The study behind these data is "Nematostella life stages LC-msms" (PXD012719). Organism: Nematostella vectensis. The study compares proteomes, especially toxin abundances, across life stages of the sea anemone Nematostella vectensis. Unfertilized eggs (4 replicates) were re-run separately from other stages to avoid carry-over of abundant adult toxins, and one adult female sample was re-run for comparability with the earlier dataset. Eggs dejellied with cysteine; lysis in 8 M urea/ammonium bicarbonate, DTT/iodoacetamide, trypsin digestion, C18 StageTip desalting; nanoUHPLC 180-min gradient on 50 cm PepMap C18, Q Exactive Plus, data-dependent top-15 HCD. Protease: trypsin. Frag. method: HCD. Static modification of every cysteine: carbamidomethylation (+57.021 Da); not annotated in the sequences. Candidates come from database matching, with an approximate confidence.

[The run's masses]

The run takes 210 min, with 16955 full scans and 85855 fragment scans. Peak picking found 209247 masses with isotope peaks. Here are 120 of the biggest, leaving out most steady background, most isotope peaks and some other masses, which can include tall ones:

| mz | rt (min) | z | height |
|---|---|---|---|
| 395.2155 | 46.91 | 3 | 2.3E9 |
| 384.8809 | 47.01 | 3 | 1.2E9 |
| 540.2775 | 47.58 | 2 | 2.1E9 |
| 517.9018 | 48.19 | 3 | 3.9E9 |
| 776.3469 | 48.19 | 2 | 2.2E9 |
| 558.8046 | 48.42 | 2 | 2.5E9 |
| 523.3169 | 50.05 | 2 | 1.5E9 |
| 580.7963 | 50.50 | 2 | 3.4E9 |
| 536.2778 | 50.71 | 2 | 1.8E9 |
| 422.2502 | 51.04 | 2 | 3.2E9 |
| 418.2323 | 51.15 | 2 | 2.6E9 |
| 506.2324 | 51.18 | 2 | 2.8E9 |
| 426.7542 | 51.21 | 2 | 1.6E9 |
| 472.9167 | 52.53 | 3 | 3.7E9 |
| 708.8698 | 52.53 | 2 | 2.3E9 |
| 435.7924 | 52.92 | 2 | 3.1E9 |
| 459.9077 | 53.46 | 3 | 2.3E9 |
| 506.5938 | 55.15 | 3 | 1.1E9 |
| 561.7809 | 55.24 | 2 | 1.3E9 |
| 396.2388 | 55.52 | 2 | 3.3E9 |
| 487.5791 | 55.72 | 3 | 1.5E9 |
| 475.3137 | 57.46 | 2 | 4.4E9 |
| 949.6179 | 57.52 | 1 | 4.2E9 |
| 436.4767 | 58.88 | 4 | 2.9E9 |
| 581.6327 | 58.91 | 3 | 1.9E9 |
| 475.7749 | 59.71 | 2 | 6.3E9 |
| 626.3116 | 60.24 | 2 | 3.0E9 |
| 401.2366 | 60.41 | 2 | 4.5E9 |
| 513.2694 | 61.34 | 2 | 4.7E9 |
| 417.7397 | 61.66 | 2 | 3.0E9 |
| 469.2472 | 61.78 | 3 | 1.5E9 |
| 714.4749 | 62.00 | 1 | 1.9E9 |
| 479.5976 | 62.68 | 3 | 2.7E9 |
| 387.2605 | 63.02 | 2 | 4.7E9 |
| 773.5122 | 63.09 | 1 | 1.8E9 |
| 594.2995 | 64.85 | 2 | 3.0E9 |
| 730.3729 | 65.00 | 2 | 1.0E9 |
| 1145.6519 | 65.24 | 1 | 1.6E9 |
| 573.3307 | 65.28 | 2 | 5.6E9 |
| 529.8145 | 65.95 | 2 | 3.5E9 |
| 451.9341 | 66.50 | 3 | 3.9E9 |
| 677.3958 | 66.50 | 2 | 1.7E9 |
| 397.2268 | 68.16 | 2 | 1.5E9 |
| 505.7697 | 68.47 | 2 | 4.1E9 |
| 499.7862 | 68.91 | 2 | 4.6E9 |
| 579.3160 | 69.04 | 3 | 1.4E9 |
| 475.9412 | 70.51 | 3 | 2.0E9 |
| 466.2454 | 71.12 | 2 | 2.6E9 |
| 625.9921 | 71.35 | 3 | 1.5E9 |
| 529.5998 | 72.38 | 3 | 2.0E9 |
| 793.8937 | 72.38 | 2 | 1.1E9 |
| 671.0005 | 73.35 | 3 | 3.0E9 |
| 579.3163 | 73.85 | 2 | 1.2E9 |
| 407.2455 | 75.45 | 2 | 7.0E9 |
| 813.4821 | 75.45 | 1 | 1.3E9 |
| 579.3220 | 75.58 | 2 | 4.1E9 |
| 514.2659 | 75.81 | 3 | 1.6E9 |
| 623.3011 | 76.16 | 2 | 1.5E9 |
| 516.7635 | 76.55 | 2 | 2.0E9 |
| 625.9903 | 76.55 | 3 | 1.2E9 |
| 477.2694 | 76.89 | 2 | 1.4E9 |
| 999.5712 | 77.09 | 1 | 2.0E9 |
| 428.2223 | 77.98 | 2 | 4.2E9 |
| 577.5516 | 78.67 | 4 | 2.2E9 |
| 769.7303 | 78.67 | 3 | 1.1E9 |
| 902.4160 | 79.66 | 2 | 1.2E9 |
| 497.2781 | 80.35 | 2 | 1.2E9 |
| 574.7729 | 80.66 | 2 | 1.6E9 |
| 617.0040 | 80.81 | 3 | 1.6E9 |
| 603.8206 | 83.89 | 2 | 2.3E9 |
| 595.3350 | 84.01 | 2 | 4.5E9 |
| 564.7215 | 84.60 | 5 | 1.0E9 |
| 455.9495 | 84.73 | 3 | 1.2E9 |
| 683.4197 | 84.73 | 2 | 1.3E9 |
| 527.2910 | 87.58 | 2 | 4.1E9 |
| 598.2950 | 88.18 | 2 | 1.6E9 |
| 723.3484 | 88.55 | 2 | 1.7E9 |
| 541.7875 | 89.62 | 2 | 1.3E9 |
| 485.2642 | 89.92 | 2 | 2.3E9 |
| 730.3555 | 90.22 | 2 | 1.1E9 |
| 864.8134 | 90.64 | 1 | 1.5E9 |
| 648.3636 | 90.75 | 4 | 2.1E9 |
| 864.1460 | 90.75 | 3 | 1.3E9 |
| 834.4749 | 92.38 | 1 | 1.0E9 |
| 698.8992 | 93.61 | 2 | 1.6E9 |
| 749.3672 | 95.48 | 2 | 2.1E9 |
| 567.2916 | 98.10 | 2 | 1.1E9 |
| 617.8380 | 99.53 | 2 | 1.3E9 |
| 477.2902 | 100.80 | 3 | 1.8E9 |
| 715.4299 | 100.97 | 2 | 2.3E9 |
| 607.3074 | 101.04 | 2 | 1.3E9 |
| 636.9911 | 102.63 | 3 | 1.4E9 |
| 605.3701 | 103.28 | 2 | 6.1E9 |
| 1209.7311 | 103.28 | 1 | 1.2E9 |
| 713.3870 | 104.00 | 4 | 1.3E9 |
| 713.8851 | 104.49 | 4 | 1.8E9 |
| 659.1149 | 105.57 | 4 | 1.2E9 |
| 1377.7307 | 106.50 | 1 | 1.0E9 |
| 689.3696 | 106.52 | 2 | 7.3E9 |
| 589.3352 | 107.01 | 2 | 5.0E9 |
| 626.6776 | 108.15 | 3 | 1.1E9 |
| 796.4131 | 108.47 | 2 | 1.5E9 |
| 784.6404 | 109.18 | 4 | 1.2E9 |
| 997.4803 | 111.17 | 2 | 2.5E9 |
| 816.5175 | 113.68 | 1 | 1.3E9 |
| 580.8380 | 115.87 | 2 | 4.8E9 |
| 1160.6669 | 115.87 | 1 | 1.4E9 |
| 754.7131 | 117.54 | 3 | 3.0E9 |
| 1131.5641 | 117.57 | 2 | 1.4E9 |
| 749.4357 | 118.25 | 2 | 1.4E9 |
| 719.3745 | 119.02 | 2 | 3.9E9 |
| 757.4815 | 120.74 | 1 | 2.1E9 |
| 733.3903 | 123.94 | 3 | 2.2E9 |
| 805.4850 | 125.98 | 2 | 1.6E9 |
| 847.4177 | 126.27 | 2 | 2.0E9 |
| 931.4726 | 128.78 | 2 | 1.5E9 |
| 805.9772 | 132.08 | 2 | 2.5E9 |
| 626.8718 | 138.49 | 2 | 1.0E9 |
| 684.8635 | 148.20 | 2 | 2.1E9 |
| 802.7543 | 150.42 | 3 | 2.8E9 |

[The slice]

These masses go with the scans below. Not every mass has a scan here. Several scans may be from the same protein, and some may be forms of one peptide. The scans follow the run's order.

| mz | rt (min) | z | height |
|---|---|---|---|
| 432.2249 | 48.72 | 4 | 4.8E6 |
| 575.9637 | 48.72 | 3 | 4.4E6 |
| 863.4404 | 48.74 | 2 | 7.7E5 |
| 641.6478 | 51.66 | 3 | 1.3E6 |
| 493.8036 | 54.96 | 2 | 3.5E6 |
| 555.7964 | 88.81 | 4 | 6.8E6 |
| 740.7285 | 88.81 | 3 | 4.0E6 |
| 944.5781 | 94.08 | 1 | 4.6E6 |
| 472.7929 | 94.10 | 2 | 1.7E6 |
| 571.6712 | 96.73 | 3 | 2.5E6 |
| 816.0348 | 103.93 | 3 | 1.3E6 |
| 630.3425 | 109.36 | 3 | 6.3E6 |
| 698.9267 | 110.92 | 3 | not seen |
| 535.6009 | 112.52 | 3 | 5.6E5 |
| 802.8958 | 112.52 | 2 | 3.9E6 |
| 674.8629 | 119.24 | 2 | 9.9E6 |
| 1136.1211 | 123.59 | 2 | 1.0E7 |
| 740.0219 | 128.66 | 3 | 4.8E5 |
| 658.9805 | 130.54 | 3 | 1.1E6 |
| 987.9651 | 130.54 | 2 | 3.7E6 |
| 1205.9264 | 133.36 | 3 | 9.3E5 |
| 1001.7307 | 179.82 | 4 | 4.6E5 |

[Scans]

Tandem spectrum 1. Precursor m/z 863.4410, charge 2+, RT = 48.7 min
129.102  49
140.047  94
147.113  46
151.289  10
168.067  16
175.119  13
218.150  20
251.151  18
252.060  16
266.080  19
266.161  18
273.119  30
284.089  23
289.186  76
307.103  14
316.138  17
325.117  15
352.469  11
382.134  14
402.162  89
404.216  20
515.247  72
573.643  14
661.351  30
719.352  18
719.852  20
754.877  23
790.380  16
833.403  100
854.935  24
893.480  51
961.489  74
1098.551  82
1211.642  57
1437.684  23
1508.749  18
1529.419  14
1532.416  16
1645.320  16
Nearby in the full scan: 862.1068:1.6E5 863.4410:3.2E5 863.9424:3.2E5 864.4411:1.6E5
Suggested sequence: SGQEIIHKGDSAVDAAK
Confidence: 99%
Alternative assignments: none
Ions assigned:
y1-H2O	129.102
y1	147.113
y2	218.150
internal-IH	251.151
internal-HK	266.161
b3	273.119
y3	289.186
b4	402.162
y4	404.216
b5	515.247
y7	661.351
b14(2+)	719.352
b14(2+) isotope	719.852
b15(2+)	754.877
b16(2+)	790.380
y9	833.403
p-NH3(2+)	854.935
b8	893.480
y10	961.489
y11	1098.551
y12	1211.642
b14	1437.684
b15	1508.749

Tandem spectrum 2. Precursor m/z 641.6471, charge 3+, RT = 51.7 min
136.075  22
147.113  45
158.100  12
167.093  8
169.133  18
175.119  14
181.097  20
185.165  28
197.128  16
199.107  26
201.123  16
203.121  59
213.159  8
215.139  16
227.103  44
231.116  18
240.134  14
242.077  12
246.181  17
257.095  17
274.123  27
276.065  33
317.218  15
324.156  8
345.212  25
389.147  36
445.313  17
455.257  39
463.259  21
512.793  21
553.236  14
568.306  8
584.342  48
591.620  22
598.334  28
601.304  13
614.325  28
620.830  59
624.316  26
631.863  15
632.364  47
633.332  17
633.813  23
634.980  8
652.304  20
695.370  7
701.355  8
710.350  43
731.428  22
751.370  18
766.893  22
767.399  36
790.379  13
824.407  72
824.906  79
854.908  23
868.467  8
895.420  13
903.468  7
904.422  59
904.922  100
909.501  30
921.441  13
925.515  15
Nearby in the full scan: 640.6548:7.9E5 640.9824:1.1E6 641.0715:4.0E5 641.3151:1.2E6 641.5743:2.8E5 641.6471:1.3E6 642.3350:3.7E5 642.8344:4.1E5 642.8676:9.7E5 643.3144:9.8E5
Suggested sequence: ICDISEGDKEDVDKAVK selected as M+2
Confidence: 99%
Alternative assignments: none
Ions assigned:
y1	147.113
y2	246.181
b2	274.123
y3	317.218
b3	389.147
y4	445.313
p-H2O(3+)	634.980
y13(2+)	710.350
y14(2+)	766.893
y14(2+) isotope	767.399
y15(2+)	824.407
y15(2+) isotope	824.906
y16-H2O(2+)	895.420
y16(2+)	904.422
y16(2+) isotope	904.922

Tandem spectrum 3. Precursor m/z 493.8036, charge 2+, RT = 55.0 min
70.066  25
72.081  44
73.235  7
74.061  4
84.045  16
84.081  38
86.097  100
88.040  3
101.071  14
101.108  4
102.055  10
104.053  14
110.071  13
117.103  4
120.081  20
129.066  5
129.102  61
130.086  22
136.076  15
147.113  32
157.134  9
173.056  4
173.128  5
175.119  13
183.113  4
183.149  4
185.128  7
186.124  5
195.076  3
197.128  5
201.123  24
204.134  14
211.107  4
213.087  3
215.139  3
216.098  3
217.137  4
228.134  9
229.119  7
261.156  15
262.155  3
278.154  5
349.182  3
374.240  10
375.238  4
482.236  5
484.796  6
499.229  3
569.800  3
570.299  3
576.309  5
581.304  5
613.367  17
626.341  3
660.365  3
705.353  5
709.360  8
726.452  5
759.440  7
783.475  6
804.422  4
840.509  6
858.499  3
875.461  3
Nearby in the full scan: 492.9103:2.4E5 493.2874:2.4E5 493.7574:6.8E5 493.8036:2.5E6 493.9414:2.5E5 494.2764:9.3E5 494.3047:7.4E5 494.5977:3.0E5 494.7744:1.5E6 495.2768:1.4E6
Suggested sequence: RLTLELGGK
Confidence: 95%
Alternative assignments: none
Ions assigned:
imm. T	74.061
imm. E-H2O	84.045
imm. K-NH3	84.081
imm. L/I	86.097
imm. K	101.108
imm. E	102.055
y1-H2O	129.102
y1-NH3	130.086
y1	147.113
y2-H2O	186.124
y2	204.134
internal-LGG	228.134
y3	261.156
y4	374.240
p-H2O(2+)	484.796
b5	613.367
b6	726.452
b7	783.475

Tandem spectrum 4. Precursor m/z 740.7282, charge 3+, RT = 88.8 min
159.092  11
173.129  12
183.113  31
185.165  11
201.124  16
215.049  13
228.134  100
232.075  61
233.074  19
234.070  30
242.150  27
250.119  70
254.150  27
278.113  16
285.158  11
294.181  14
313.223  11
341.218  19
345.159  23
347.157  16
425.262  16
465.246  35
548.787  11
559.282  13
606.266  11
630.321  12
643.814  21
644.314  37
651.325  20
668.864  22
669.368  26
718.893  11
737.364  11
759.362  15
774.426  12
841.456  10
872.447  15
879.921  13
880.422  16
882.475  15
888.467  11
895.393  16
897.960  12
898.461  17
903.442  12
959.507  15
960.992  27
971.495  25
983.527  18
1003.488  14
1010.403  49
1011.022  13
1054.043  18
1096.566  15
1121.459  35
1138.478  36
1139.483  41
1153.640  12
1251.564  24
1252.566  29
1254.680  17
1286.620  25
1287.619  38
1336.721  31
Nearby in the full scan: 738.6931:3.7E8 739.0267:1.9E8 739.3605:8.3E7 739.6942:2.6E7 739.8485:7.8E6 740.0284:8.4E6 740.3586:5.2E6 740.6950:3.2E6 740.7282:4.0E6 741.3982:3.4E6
Suggested sequence: LSVSVDDHLTGLTSEQIHLR
Confidence: 90%
Alternative assignments: none
Ions assigned:
a2	173.129
b2-H2O	183.113
b2	201.124
y3	425.262
y7	882.475
b17(2+)	898.461
y17(2+)	960.992
y8	983.527
y19(2+)	1054.043
y10	1153.640
y11	1254.680

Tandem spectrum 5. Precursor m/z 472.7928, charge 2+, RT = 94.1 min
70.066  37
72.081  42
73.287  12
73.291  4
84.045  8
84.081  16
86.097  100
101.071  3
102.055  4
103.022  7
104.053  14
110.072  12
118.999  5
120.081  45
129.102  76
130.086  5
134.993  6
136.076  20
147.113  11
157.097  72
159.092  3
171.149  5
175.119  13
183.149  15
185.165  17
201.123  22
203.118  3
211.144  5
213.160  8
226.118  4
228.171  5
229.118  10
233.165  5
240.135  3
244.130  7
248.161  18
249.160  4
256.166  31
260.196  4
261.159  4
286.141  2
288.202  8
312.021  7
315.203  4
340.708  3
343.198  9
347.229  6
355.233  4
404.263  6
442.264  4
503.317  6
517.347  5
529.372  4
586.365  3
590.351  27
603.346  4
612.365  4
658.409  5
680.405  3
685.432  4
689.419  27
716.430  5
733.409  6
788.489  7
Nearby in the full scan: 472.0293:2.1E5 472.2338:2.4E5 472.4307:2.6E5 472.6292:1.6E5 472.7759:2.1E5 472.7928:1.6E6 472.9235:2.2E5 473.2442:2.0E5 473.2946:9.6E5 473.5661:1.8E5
Suggested sequence: (+43.01)-LVVSGVVTK
Confidence: 90%
Alternative assignments: none
Ions assigned:
imm. V	72.081
imm. K-NH3	84.081
imm. L/I	86.097
a1	129.102
y1-NH3	130.086
y1	147.113
b1	157.097
internal-VT	201.123
internal-VSG-H2O	226.118
a2	228.171
internal-VSG	244.130
y2	248.161
b2	256.166
internal-VVSG	343.198
y3	347.229
b3	355.233
b4	442.264
y5	503.317
y6	590.351
y7	689.419
y8	788.489

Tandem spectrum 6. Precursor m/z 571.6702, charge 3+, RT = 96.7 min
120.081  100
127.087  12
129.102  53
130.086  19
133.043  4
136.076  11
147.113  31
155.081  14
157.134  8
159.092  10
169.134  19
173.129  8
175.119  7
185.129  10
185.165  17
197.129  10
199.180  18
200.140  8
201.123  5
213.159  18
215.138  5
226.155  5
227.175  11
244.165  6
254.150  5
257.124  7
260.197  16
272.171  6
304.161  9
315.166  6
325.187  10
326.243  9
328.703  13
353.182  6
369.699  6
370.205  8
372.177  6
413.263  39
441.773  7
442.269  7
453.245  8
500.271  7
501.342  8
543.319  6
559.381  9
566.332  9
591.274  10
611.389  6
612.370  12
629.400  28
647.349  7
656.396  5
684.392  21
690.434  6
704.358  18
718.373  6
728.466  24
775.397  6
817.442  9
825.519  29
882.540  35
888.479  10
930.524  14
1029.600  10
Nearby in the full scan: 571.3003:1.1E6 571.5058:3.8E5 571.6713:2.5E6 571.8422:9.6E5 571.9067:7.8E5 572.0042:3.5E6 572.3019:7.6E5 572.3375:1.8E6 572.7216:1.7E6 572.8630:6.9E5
Suggested sequence: IAKEEIFGPVQQLIK
Confidence: 99%
Alternative assignments: none
Ions assigned:
imm. F	120.081
internal-GP-CO	127.087
y1-H2O	129.102
y1-NH3	130.086
y1	147.113
internal-GP	155.081
a2	157.134
internal-PV-CO	169.134
b2	185.129
internal-PV	197.129
internal-LI-CO	199.180
internal-AK	200.140
internal-LI	227.175
internal-GPV	254.150
internal-QQ	257.124
y2	260.197
internal-PVQ	325.187
internal-EEI	372.177
y7(2+)	413.263
y8(2+)	441.773
b4	442.269
internal-PVQQ	453.245
internal-KEEI	500.271
y4	501.342
internal-PVQQL	566.332
y5-NH3	612.370
y5	629.400
a6	656.396
b6	684.392
y6	728.466
y7	825.519
y8	882.540
b8	888.479
y9	1029.600

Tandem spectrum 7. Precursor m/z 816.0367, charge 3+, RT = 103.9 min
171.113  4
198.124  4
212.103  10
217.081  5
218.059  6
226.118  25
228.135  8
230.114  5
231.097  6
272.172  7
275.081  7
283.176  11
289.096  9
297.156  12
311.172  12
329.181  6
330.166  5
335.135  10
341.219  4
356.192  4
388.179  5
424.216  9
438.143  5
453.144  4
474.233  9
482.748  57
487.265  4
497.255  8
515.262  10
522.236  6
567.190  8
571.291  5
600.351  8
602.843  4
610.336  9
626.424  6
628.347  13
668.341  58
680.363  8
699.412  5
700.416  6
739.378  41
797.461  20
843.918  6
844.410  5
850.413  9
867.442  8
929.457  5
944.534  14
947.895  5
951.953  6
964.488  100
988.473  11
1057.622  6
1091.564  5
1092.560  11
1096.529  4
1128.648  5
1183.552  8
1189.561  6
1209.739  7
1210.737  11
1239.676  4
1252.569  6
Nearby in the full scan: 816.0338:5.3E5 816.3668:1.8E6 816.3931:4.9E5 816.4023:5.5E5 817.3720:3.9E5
Suggested sequence: AGTVWINCYECGAPQAPFGGYK
Confidence: 99%
Alternative assignments: none
Ions assigned:
internal-PQ-CO	198.124
b3-H2O	212.103
internal-CG	218.059
internal-PQ	226.118
b3	230.114
internal-NC	275.081
internal-CGA	289.096
internal-APQ	297.156
b4-H2O	311.172
b4	329.181
y4	424.216
internal-NCY	438.143
internal-CYE	453.144
y9-NH3(2+)	474.233
y9(2+)	482.748
a5	487.265
b5-H2O	497.255
b5	515.262
internal-PFGGY	522.236
internal-NCYE	567.190
y5	571.291
a6	600.351
b6-H2O	610.336
b6	628.347
y6	668.341
y7	739.378
y8-NH3	850.413
y8	867.442
y9	964.488
y11	1092.560
y12	1252.569
Further peaks fit a co-eluting peptide: VQQFALFPGQVVAAR, charge 2, m/z 815.95; its peaks: b2 228.135, b3 356.192, y8 797.461, y9 944.534, y10 1057.622, y11 1128.648

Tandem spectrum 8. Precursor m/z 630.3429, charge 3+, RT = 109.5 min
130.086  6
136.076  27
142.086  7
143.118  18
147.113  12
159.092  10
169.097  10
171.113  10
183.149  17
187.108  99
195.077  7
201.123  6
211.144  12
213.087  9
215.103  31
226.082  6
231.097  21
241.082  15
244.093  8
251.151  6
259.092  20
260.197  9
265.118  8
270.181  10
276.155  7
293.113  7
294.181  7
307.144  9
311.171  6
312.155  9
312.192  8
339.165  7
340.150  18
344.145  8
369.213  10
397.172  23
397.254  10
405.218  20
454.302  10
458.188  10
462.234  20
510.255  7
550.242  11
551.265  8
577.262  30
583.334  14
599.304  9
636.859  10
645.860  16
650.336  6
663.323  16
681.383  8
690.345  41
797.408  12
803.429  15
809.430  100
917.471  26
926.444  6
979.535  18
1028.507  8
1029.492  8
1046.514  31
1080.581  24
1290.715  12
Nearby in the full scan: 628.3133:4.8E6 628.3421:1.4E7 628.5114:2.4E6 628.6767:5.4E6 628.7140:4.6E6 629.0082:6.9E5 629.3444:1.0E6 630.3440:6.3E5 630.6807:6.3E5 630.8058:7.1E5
Suggested sequence: EEVGIAPLTGIPEWHLK
Confidence: 99%
Alternative assignments: none
Ions assigned:
y1-NH3	130.086
y1	147.113
imm. W	159.092
a2	231.097
b2-H2O	241.082
b2	259.092
y2	260.197
internal-VGI	270.181
internal-PLT-H2O	294.181
internal-PLT	312.192
b3-H2O	340.150
internal-PLTG	369.213
b4-H2O	397.172
y3	397.254
y6(2+)	405.218
b5-H2O	510.255
internal-PEWH	550.242
y4	583.334
b6	599.304
y11-H2O(2+)	636.859
y11(2+)	645.860
internal-PEWHL	663.323
y12(2+)	681.383
b8	809.430
y8	979.535
b11	1080.581
y11	1290.715

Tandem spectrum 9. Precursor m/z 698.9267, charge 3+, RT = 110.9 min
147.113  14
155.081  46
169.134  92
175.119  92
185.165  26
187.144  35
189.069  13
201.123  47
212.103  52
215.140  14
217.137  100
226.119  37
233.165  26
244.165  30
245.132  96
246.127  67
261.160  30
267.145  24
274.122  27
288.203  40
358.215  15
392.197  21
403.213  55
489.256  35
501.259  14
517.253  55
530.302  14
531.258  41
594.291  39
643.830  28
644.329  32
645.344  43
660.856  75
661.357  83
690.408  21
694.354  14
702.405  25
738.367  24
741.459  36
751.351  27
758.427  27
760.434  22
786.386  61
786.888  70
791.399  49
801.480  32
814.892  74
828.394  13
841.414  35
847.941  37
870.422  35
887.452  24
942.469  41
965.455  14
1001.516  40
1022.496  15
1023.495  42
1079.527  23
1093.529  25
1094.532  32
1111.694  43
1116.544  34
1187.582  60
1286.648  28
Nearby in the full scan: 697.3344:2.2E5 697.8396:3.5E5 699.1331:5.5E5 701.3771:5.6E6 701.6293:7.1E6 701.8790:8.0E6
Suggested sequence: no confident match

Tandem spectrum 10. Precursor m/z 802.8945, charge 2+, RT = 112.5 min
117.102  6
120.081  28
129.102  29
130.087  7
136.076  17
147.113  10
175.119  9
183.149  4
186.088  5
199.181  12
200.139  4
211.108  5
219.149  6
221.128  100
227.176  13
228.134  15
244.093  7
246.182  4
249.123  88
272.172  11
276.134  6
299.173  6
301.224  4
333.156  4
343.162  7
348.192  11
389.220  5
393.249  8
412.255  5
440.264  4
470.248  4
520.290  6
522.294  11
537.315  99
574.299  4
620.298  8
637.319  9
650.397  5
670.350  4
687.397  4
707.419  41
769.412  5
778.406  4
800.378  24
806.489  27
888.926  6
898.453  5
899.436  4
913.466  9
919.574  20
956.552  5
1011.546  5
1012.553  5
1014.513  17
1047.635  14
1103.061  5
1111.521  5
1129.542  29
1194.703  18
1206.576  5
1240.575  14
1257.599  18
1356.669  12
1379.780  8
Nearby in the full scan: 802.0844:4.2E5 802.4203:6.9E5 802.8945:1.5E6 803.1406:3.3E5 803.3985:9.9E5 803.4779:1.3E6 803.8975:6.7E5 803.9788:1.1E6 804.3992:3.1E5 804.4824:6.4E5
Suggested sequence: TFVQDTIYDEFVK
Confidence: 99%
Alternative assignments: none
Ions assigned:
imm. F	120.081
y1-H2O	129.102
y1-NH3	130.087
imm. Y	136.076
y1	147.113
internal-VQ-CO	200.139
a2	221.128
internal-VQ	228.134
internal-QD	244.093
y2	246.182
b2	249.123
internal-VQD	343.162
b3	348.192
y3	393.249
y4	522.294
y5-NH3	620.298
y5	637.319
y6	800.378
y7	913.466
y8	1014.513
y9-H2O	1111.521
y9	1129.542
y10-NH3	1240.575
y10	1257.599
y11	1356.669
Further peaks fit a co-eluting peptide: LLGQFQLVGIPPAPR, charge 2, m/z 803.47; its peaks: y1 175.119, b2 227.176, y2 272.172, b4 412.255, y4 440.264, y5 537.315, y6 650.397, y7 707.419, y8 806.489, y9 919.574, b9 956.552, y10 1047.635, y11 1194.703, y13 1379.780

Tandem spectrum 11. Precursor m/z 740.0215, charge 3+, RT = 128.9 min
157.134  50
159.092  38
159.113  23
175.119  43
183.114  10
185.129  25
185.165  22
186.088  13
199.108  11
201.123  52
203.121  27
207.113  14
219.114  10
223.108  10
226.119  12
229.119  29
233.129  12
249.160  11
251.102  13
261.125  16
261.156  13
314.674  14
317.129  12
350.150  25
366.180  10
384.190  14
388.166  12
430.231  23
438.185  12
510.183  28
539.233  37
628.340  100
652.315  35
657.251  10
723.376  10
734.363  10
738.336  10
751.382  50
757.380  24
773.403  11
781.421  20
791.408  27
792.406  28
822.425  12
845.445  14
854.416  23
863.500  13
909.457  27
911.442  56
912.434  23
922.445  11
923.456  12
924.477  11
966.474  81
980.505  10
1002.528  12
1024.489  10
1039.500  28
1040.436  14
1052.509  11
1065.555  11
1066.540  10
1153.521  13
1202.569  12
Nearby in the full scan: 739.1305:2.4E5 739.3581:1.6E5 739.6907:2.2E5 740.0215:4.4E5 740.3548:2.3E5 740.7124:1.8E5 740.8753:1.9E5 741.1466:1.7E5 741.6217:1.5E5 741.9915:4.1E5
Suggested sequence: YWCFPGTQLVGSAVITCMK
Confidence: 99%
Alternative assignments: none
Ions assigned:
imm. W	159.092
y2-NH3	261.125
b2	350.150
internal-PGTQ	384.190
y3	438.185
b3	510.183
y4	539.233
y5	652.315
b4	657.251
y6-NH3	734.363
y6	751.382
y15(2+)	781.421
y7	822.425
y8	909.457
y9	966.474
b8	1040.436
y10	1065.555
b9	1153.521

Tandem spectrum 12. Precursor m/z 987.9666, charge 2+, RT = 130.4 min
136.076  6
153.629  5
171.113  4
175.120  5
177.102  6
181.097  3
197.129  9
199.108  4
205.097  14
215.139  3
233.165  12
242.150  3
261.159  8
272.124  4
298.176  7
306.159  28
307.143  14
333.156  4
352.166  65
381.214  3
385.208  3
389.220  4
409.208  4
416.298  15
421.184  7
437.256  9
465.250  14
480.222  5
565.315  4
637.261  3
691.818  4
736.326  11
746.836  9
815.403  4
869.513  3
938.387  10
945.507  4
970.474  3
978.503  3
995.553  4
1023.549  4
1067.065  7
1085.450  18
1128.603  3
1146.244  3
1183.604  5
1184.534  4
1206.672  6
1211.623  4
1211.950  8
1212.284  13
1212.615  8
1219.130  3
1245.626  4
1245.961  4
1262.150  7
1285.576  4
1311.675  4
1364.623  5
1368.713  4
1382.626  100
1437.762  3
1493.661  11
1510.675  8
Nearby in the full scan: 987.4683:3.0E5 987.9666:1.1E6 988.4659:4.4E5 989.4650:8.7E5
Suggested sequence: GFFIQPTVFSDVTDDMR
Confidence: 99%
Alternative assignments: none
Ions assigned:
internal-PT-CO	171.113
y1	175.120
a2	177.102
internal-PT-H2O	181.097
internal-PT	199.108
b2	205.097
internal-FI-CO	233.165
internal-IQ	242.150
internal-FI	261.159
internal-PTV	298.176
y2	306.159
b3	352.166
internal-FIQ	389.220
y3	421.184
a4	437.256
b4	465.250
y5	637.261
y12(2+)	691.818
y6	736.326
y13-H2O(2+)	746.836
y8	938.387
y9	1085.450
y10	1184.534
y11	1285.576
y12-H2O	1364.623
y12	1382.626
y13-NH3	1493.661
y13	1510.675

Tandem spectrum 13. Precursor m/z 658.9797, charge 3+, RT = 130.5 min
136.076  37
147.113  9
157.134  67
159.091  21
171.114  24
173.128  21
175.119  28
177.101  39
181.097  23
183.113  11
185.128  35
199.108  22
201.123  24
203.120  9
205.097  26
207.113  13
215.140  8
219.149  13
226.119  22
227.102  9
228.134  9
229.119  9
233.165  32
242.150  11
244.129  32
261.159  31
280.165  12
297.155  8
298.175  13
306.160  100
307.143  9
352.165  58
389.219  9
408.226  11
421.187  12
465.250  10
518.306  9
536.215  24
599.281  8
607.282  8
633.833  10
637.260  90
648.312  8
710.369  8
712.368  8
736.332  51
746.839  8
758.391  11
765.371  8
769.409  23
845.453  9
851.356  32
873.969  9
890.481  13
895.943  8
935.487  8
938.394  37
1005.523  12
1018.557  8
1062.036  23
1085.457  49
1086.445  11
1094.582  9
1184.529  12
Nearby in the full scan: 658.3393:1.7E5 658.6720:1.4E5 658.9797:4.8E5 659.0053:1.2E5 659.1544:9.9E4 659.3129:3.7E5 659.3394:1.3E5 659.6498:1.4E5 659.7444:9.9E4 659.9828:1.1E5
The same neutral mass as scan 12, in a different charge state and at about the same time. Shared peaks include that scan's y1, y2, y3, y5, y6, y8, y9 and y10.
Suggested sequence: GFFIQPTVFSDVTDDMR
Confidence: 99%
Alternative assignments: none
Ions assigned:
internal-PT-CO	171.114
internal-TV-CO	173.128
y1	175.119
a2	177.101
internal-PT-H2O	181.097
internal-TV-H2O	183.113
internal-PT	199.108
internal-TV	201.123
b2	205.097
internal-QP	226.119
internal-FI-CO	233.165
internal-IQ	242.150
internal-FI	261.159
internal-PTV-H2O	280.165
internal-PTV	298.175
y2	306.160
b3	352.165
internal-FIQ	389.219
internal-FFI	408.226
y3	421.187
b4	465.250
y4	536.215
y5	637.260
y6	736.332
y13-H2O(2+)	746.839
y7	851.356
b8	890.481
y8	938.394
y9	1085.457
y10	1184.529

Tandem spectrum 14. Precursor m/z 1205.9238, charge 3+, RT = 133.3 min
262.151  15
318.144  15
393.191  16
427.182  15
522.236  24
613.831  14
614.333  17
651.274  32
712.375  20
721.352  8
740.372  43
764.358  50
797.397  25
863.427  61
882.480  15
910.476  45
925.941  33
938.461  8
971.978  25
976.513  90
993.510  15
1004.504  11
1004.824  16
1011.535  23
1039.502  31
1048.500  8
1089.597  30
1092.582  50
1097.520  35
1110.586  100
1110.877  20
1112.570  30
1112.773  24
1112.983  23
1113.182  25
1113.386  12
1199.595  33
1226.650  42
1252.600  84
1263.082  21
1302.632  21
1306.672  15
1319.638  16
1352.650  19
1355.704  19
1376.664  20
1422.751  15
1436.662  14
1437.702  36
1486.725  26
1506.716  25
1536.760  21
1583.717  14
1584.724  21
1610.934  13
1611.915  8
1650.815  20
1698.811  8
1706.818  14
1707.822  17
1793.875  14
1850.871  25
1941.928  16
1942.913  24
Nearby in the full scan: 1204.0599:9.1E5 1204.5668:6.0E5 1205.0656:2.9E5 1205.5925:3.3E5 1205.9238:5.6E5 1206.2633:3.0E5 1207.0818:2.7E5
Suggested sequence: LGDLGFHGITVPVDDGGIGSGYMEHIIVLEEMSR selected as M+2
Confidence: 99%
Alternative assignments: none
Ions assigned:
y2	262.151
y3	393.191
internal-PVDD	427.182
y4	522.236
y10(2+)	613.831
y10(2+) isotope	614.333
y5	651.274
a7	712.375
b7	740.372
y6	764.358
b8	797.397
y7	863.427
a9	882.480
b9	910.476
y16(2+)	925.941
y8	976.513
b10-H2O	993.510
b10	1011.535
y19(2+)	1039.502
y9	1089.597
b11-H2O	1092.582
b11	1110.586
p-NH3(3+)	1199.595
y10	1226.650
y23(2+)	1252.600
b25(2+)	1263.082
b26(2+)	1319.638
y25(2+)	1352.650
y11	1355.704
y27(2+)	1437.702
y12	1486.725
b15	1536.760
b17	1650.815
y14	1706.818
y14 isotope	1707.822
y15	1793.875
y16	1850.871

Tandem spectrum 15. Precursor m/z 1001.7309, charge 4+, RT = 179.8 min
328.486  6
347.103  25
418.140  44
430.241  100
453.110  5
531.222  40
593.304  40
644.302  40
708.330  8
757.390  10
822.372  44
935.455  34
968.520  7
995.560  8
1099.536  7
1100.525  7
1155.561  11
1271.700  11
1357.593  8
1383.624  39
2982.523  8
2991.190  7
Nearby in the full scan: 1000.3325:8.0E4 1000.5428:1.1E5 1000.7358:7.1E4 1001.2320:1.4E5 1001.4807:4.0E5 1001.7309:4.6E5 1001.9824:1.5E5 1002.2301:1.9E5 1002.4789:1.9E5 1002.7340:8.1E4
Suggested sequence: DCAAIILYTAENATQVALDAIQCLGGNGYINDYPTGR selected as M+2
Confidence: 75%
Alternative assignments: DCAAIILYTAEN(+0.98)ATQVALDAIQCLGGNGYINDYPTGR selected as M+1 5%
Ions assigned (first sequence):
b3	347.103
b4	418.140
y4	430.241
b5	531.222
y5	593.304
b6	644.302
y6	708.330
b7	757.390
y7	822.372
y8	935.455
y13	1383.624

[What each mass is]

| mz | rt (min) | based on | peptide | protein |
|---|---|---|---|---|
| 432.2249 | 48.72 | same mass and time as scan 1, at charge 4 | SGQEIIHKGDSAVDAAK | NADH dehydrogenase [ubiquinone] iron-sulfur protein 4, mitochondrial (A7SYP5) |
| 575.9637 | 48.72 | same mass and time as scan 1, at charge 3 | SGQEIIHKGDSAVDAAK | NADH dehydrogenase [ubiquinone] iron-sulfur protein 4, mitochondrial (A7SYP5) |
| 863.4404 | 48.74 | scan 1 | SGQEIIHKGDSAVDAAK | NADH dehydrogenase [ubiquinone] iron-sulfur protein 4, mitochondrial (A7SYP5) |
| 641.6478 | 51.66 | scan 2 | ICDISEGDKEDVDKAVK selected as M+2 | Aldehyde dehydrogenase domain-containing protein (A7RSB4) |
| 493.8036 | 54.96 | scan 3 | RLTLELGGK | Aldehyde dehydrogenase domain-containing protein (A7RSB4) |
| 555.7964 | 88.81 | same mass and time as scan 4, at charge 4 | LSVSVDDHLTGLTSEQIHLR | Isovaleryl-CoA dehydrogenase, mitochondrial (A7SWC2) |
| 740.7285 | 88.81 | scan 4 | LSVSVDDHLTGLTSEQIHLR | Isovaleryl-CoA dehydrogenase, mitochondrial (A7SWC2) |
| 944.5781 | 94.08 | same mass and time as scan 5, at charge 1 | (+43.01)-LVVSGVVTK | Death-associated protein 1 (A7RHN6) |
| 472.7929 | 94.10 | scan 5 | (+43.01)-LVVSGVVTK | Death-associated protein 1 (A7RHN6) |
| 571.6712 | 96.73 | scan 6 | IAKEEIFGPVQQLIK | Aldehyde dehydrogenase domain-containing protein (A7RSB4) |
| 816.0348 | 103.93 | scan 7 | AGTVWINCYECGAPQAPFGGYK | Aldehyde dehydrogenase domain-containing protein (A7RSB4) |
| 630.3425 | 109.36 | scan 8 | EEVGIAPLTGIPEWHLK | NADH dehydrogenase [ubiquinone] iron-sulfur protein 4, mitochondrial (A7SYP5) |
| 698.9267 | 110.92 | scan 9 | unknown | - |
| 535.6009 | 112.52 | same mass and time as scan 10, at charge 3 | TFVQDTIYDEFVK | Aldehyde dehydrogenase domain-containing protein (A7RSB4) |
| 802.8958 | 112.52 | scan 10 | TFVQDTIYDEFVK | Aldehyde dehydrogenase domain-containing protein (A7RSB4) |
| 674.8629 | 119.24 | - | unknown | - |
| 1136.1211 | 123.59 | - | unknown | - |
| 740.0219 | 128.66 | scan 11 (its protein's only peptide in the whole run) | YWCFPGTQLVGSAVITCMK | Sushi domain-containing protein (A7RZ29) (rests on one peptide) |
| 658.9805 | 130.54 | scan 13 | GFFIQPTVFSDVTDDMR | Aldehyde dehydrogenase domain-containing protein (A7RSB4) |
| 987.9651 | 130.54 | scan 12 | GFFIQPTVFSDVTDDMR | Aldehyde dehydrogenase domain-containing protein (A7RSB4) |
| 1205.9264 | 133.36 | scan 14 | LGDLGFHGITVPVDDGGIGSGYMEHIIVLEEMSR selected as M+2 | Isovaleryl-CoA dehydrogenase, mitochondrial (A7SWC2) |
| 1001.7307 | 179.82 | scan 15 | DCAAIILYTAENATQVALDAIQCLGGNGYINDYPTGR selected as M+2 (uncertain) | Isovaleryl-CoA dehydrogenase, mitochondrial (A7SWC2) |

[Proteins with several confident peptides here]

- Scans 1 and 8: 2 peptides of NADH dehydrogenase [ubiquinone] iron-sulfur protein 4, mitochondrial (NEMVEDRAFT_v1g236104, A7SYP5). These scans cover residues 31-47 and 50-66 of its 168 residues.
- Scans 2, 3, 6, 7, 10, 12 and 13: 6 peptides of Aldehyde dehydrogenase domain-containing protein (NEMVEDRAFT_v1g181421, A7RSB4). These scans cover residues 44-60, 259-267, 303-315, 372-403 and 442-463 of its 494 residues.
- Scans 4, 14 and 15: 3 peptides of Isovaleryl-CoA dehydrogenase, mitochondrial (NEMVEDRAFT_v1g194219, A7SWC2). These scans cover residues 30-49, 83-116 and 355-391 of its 422 residues.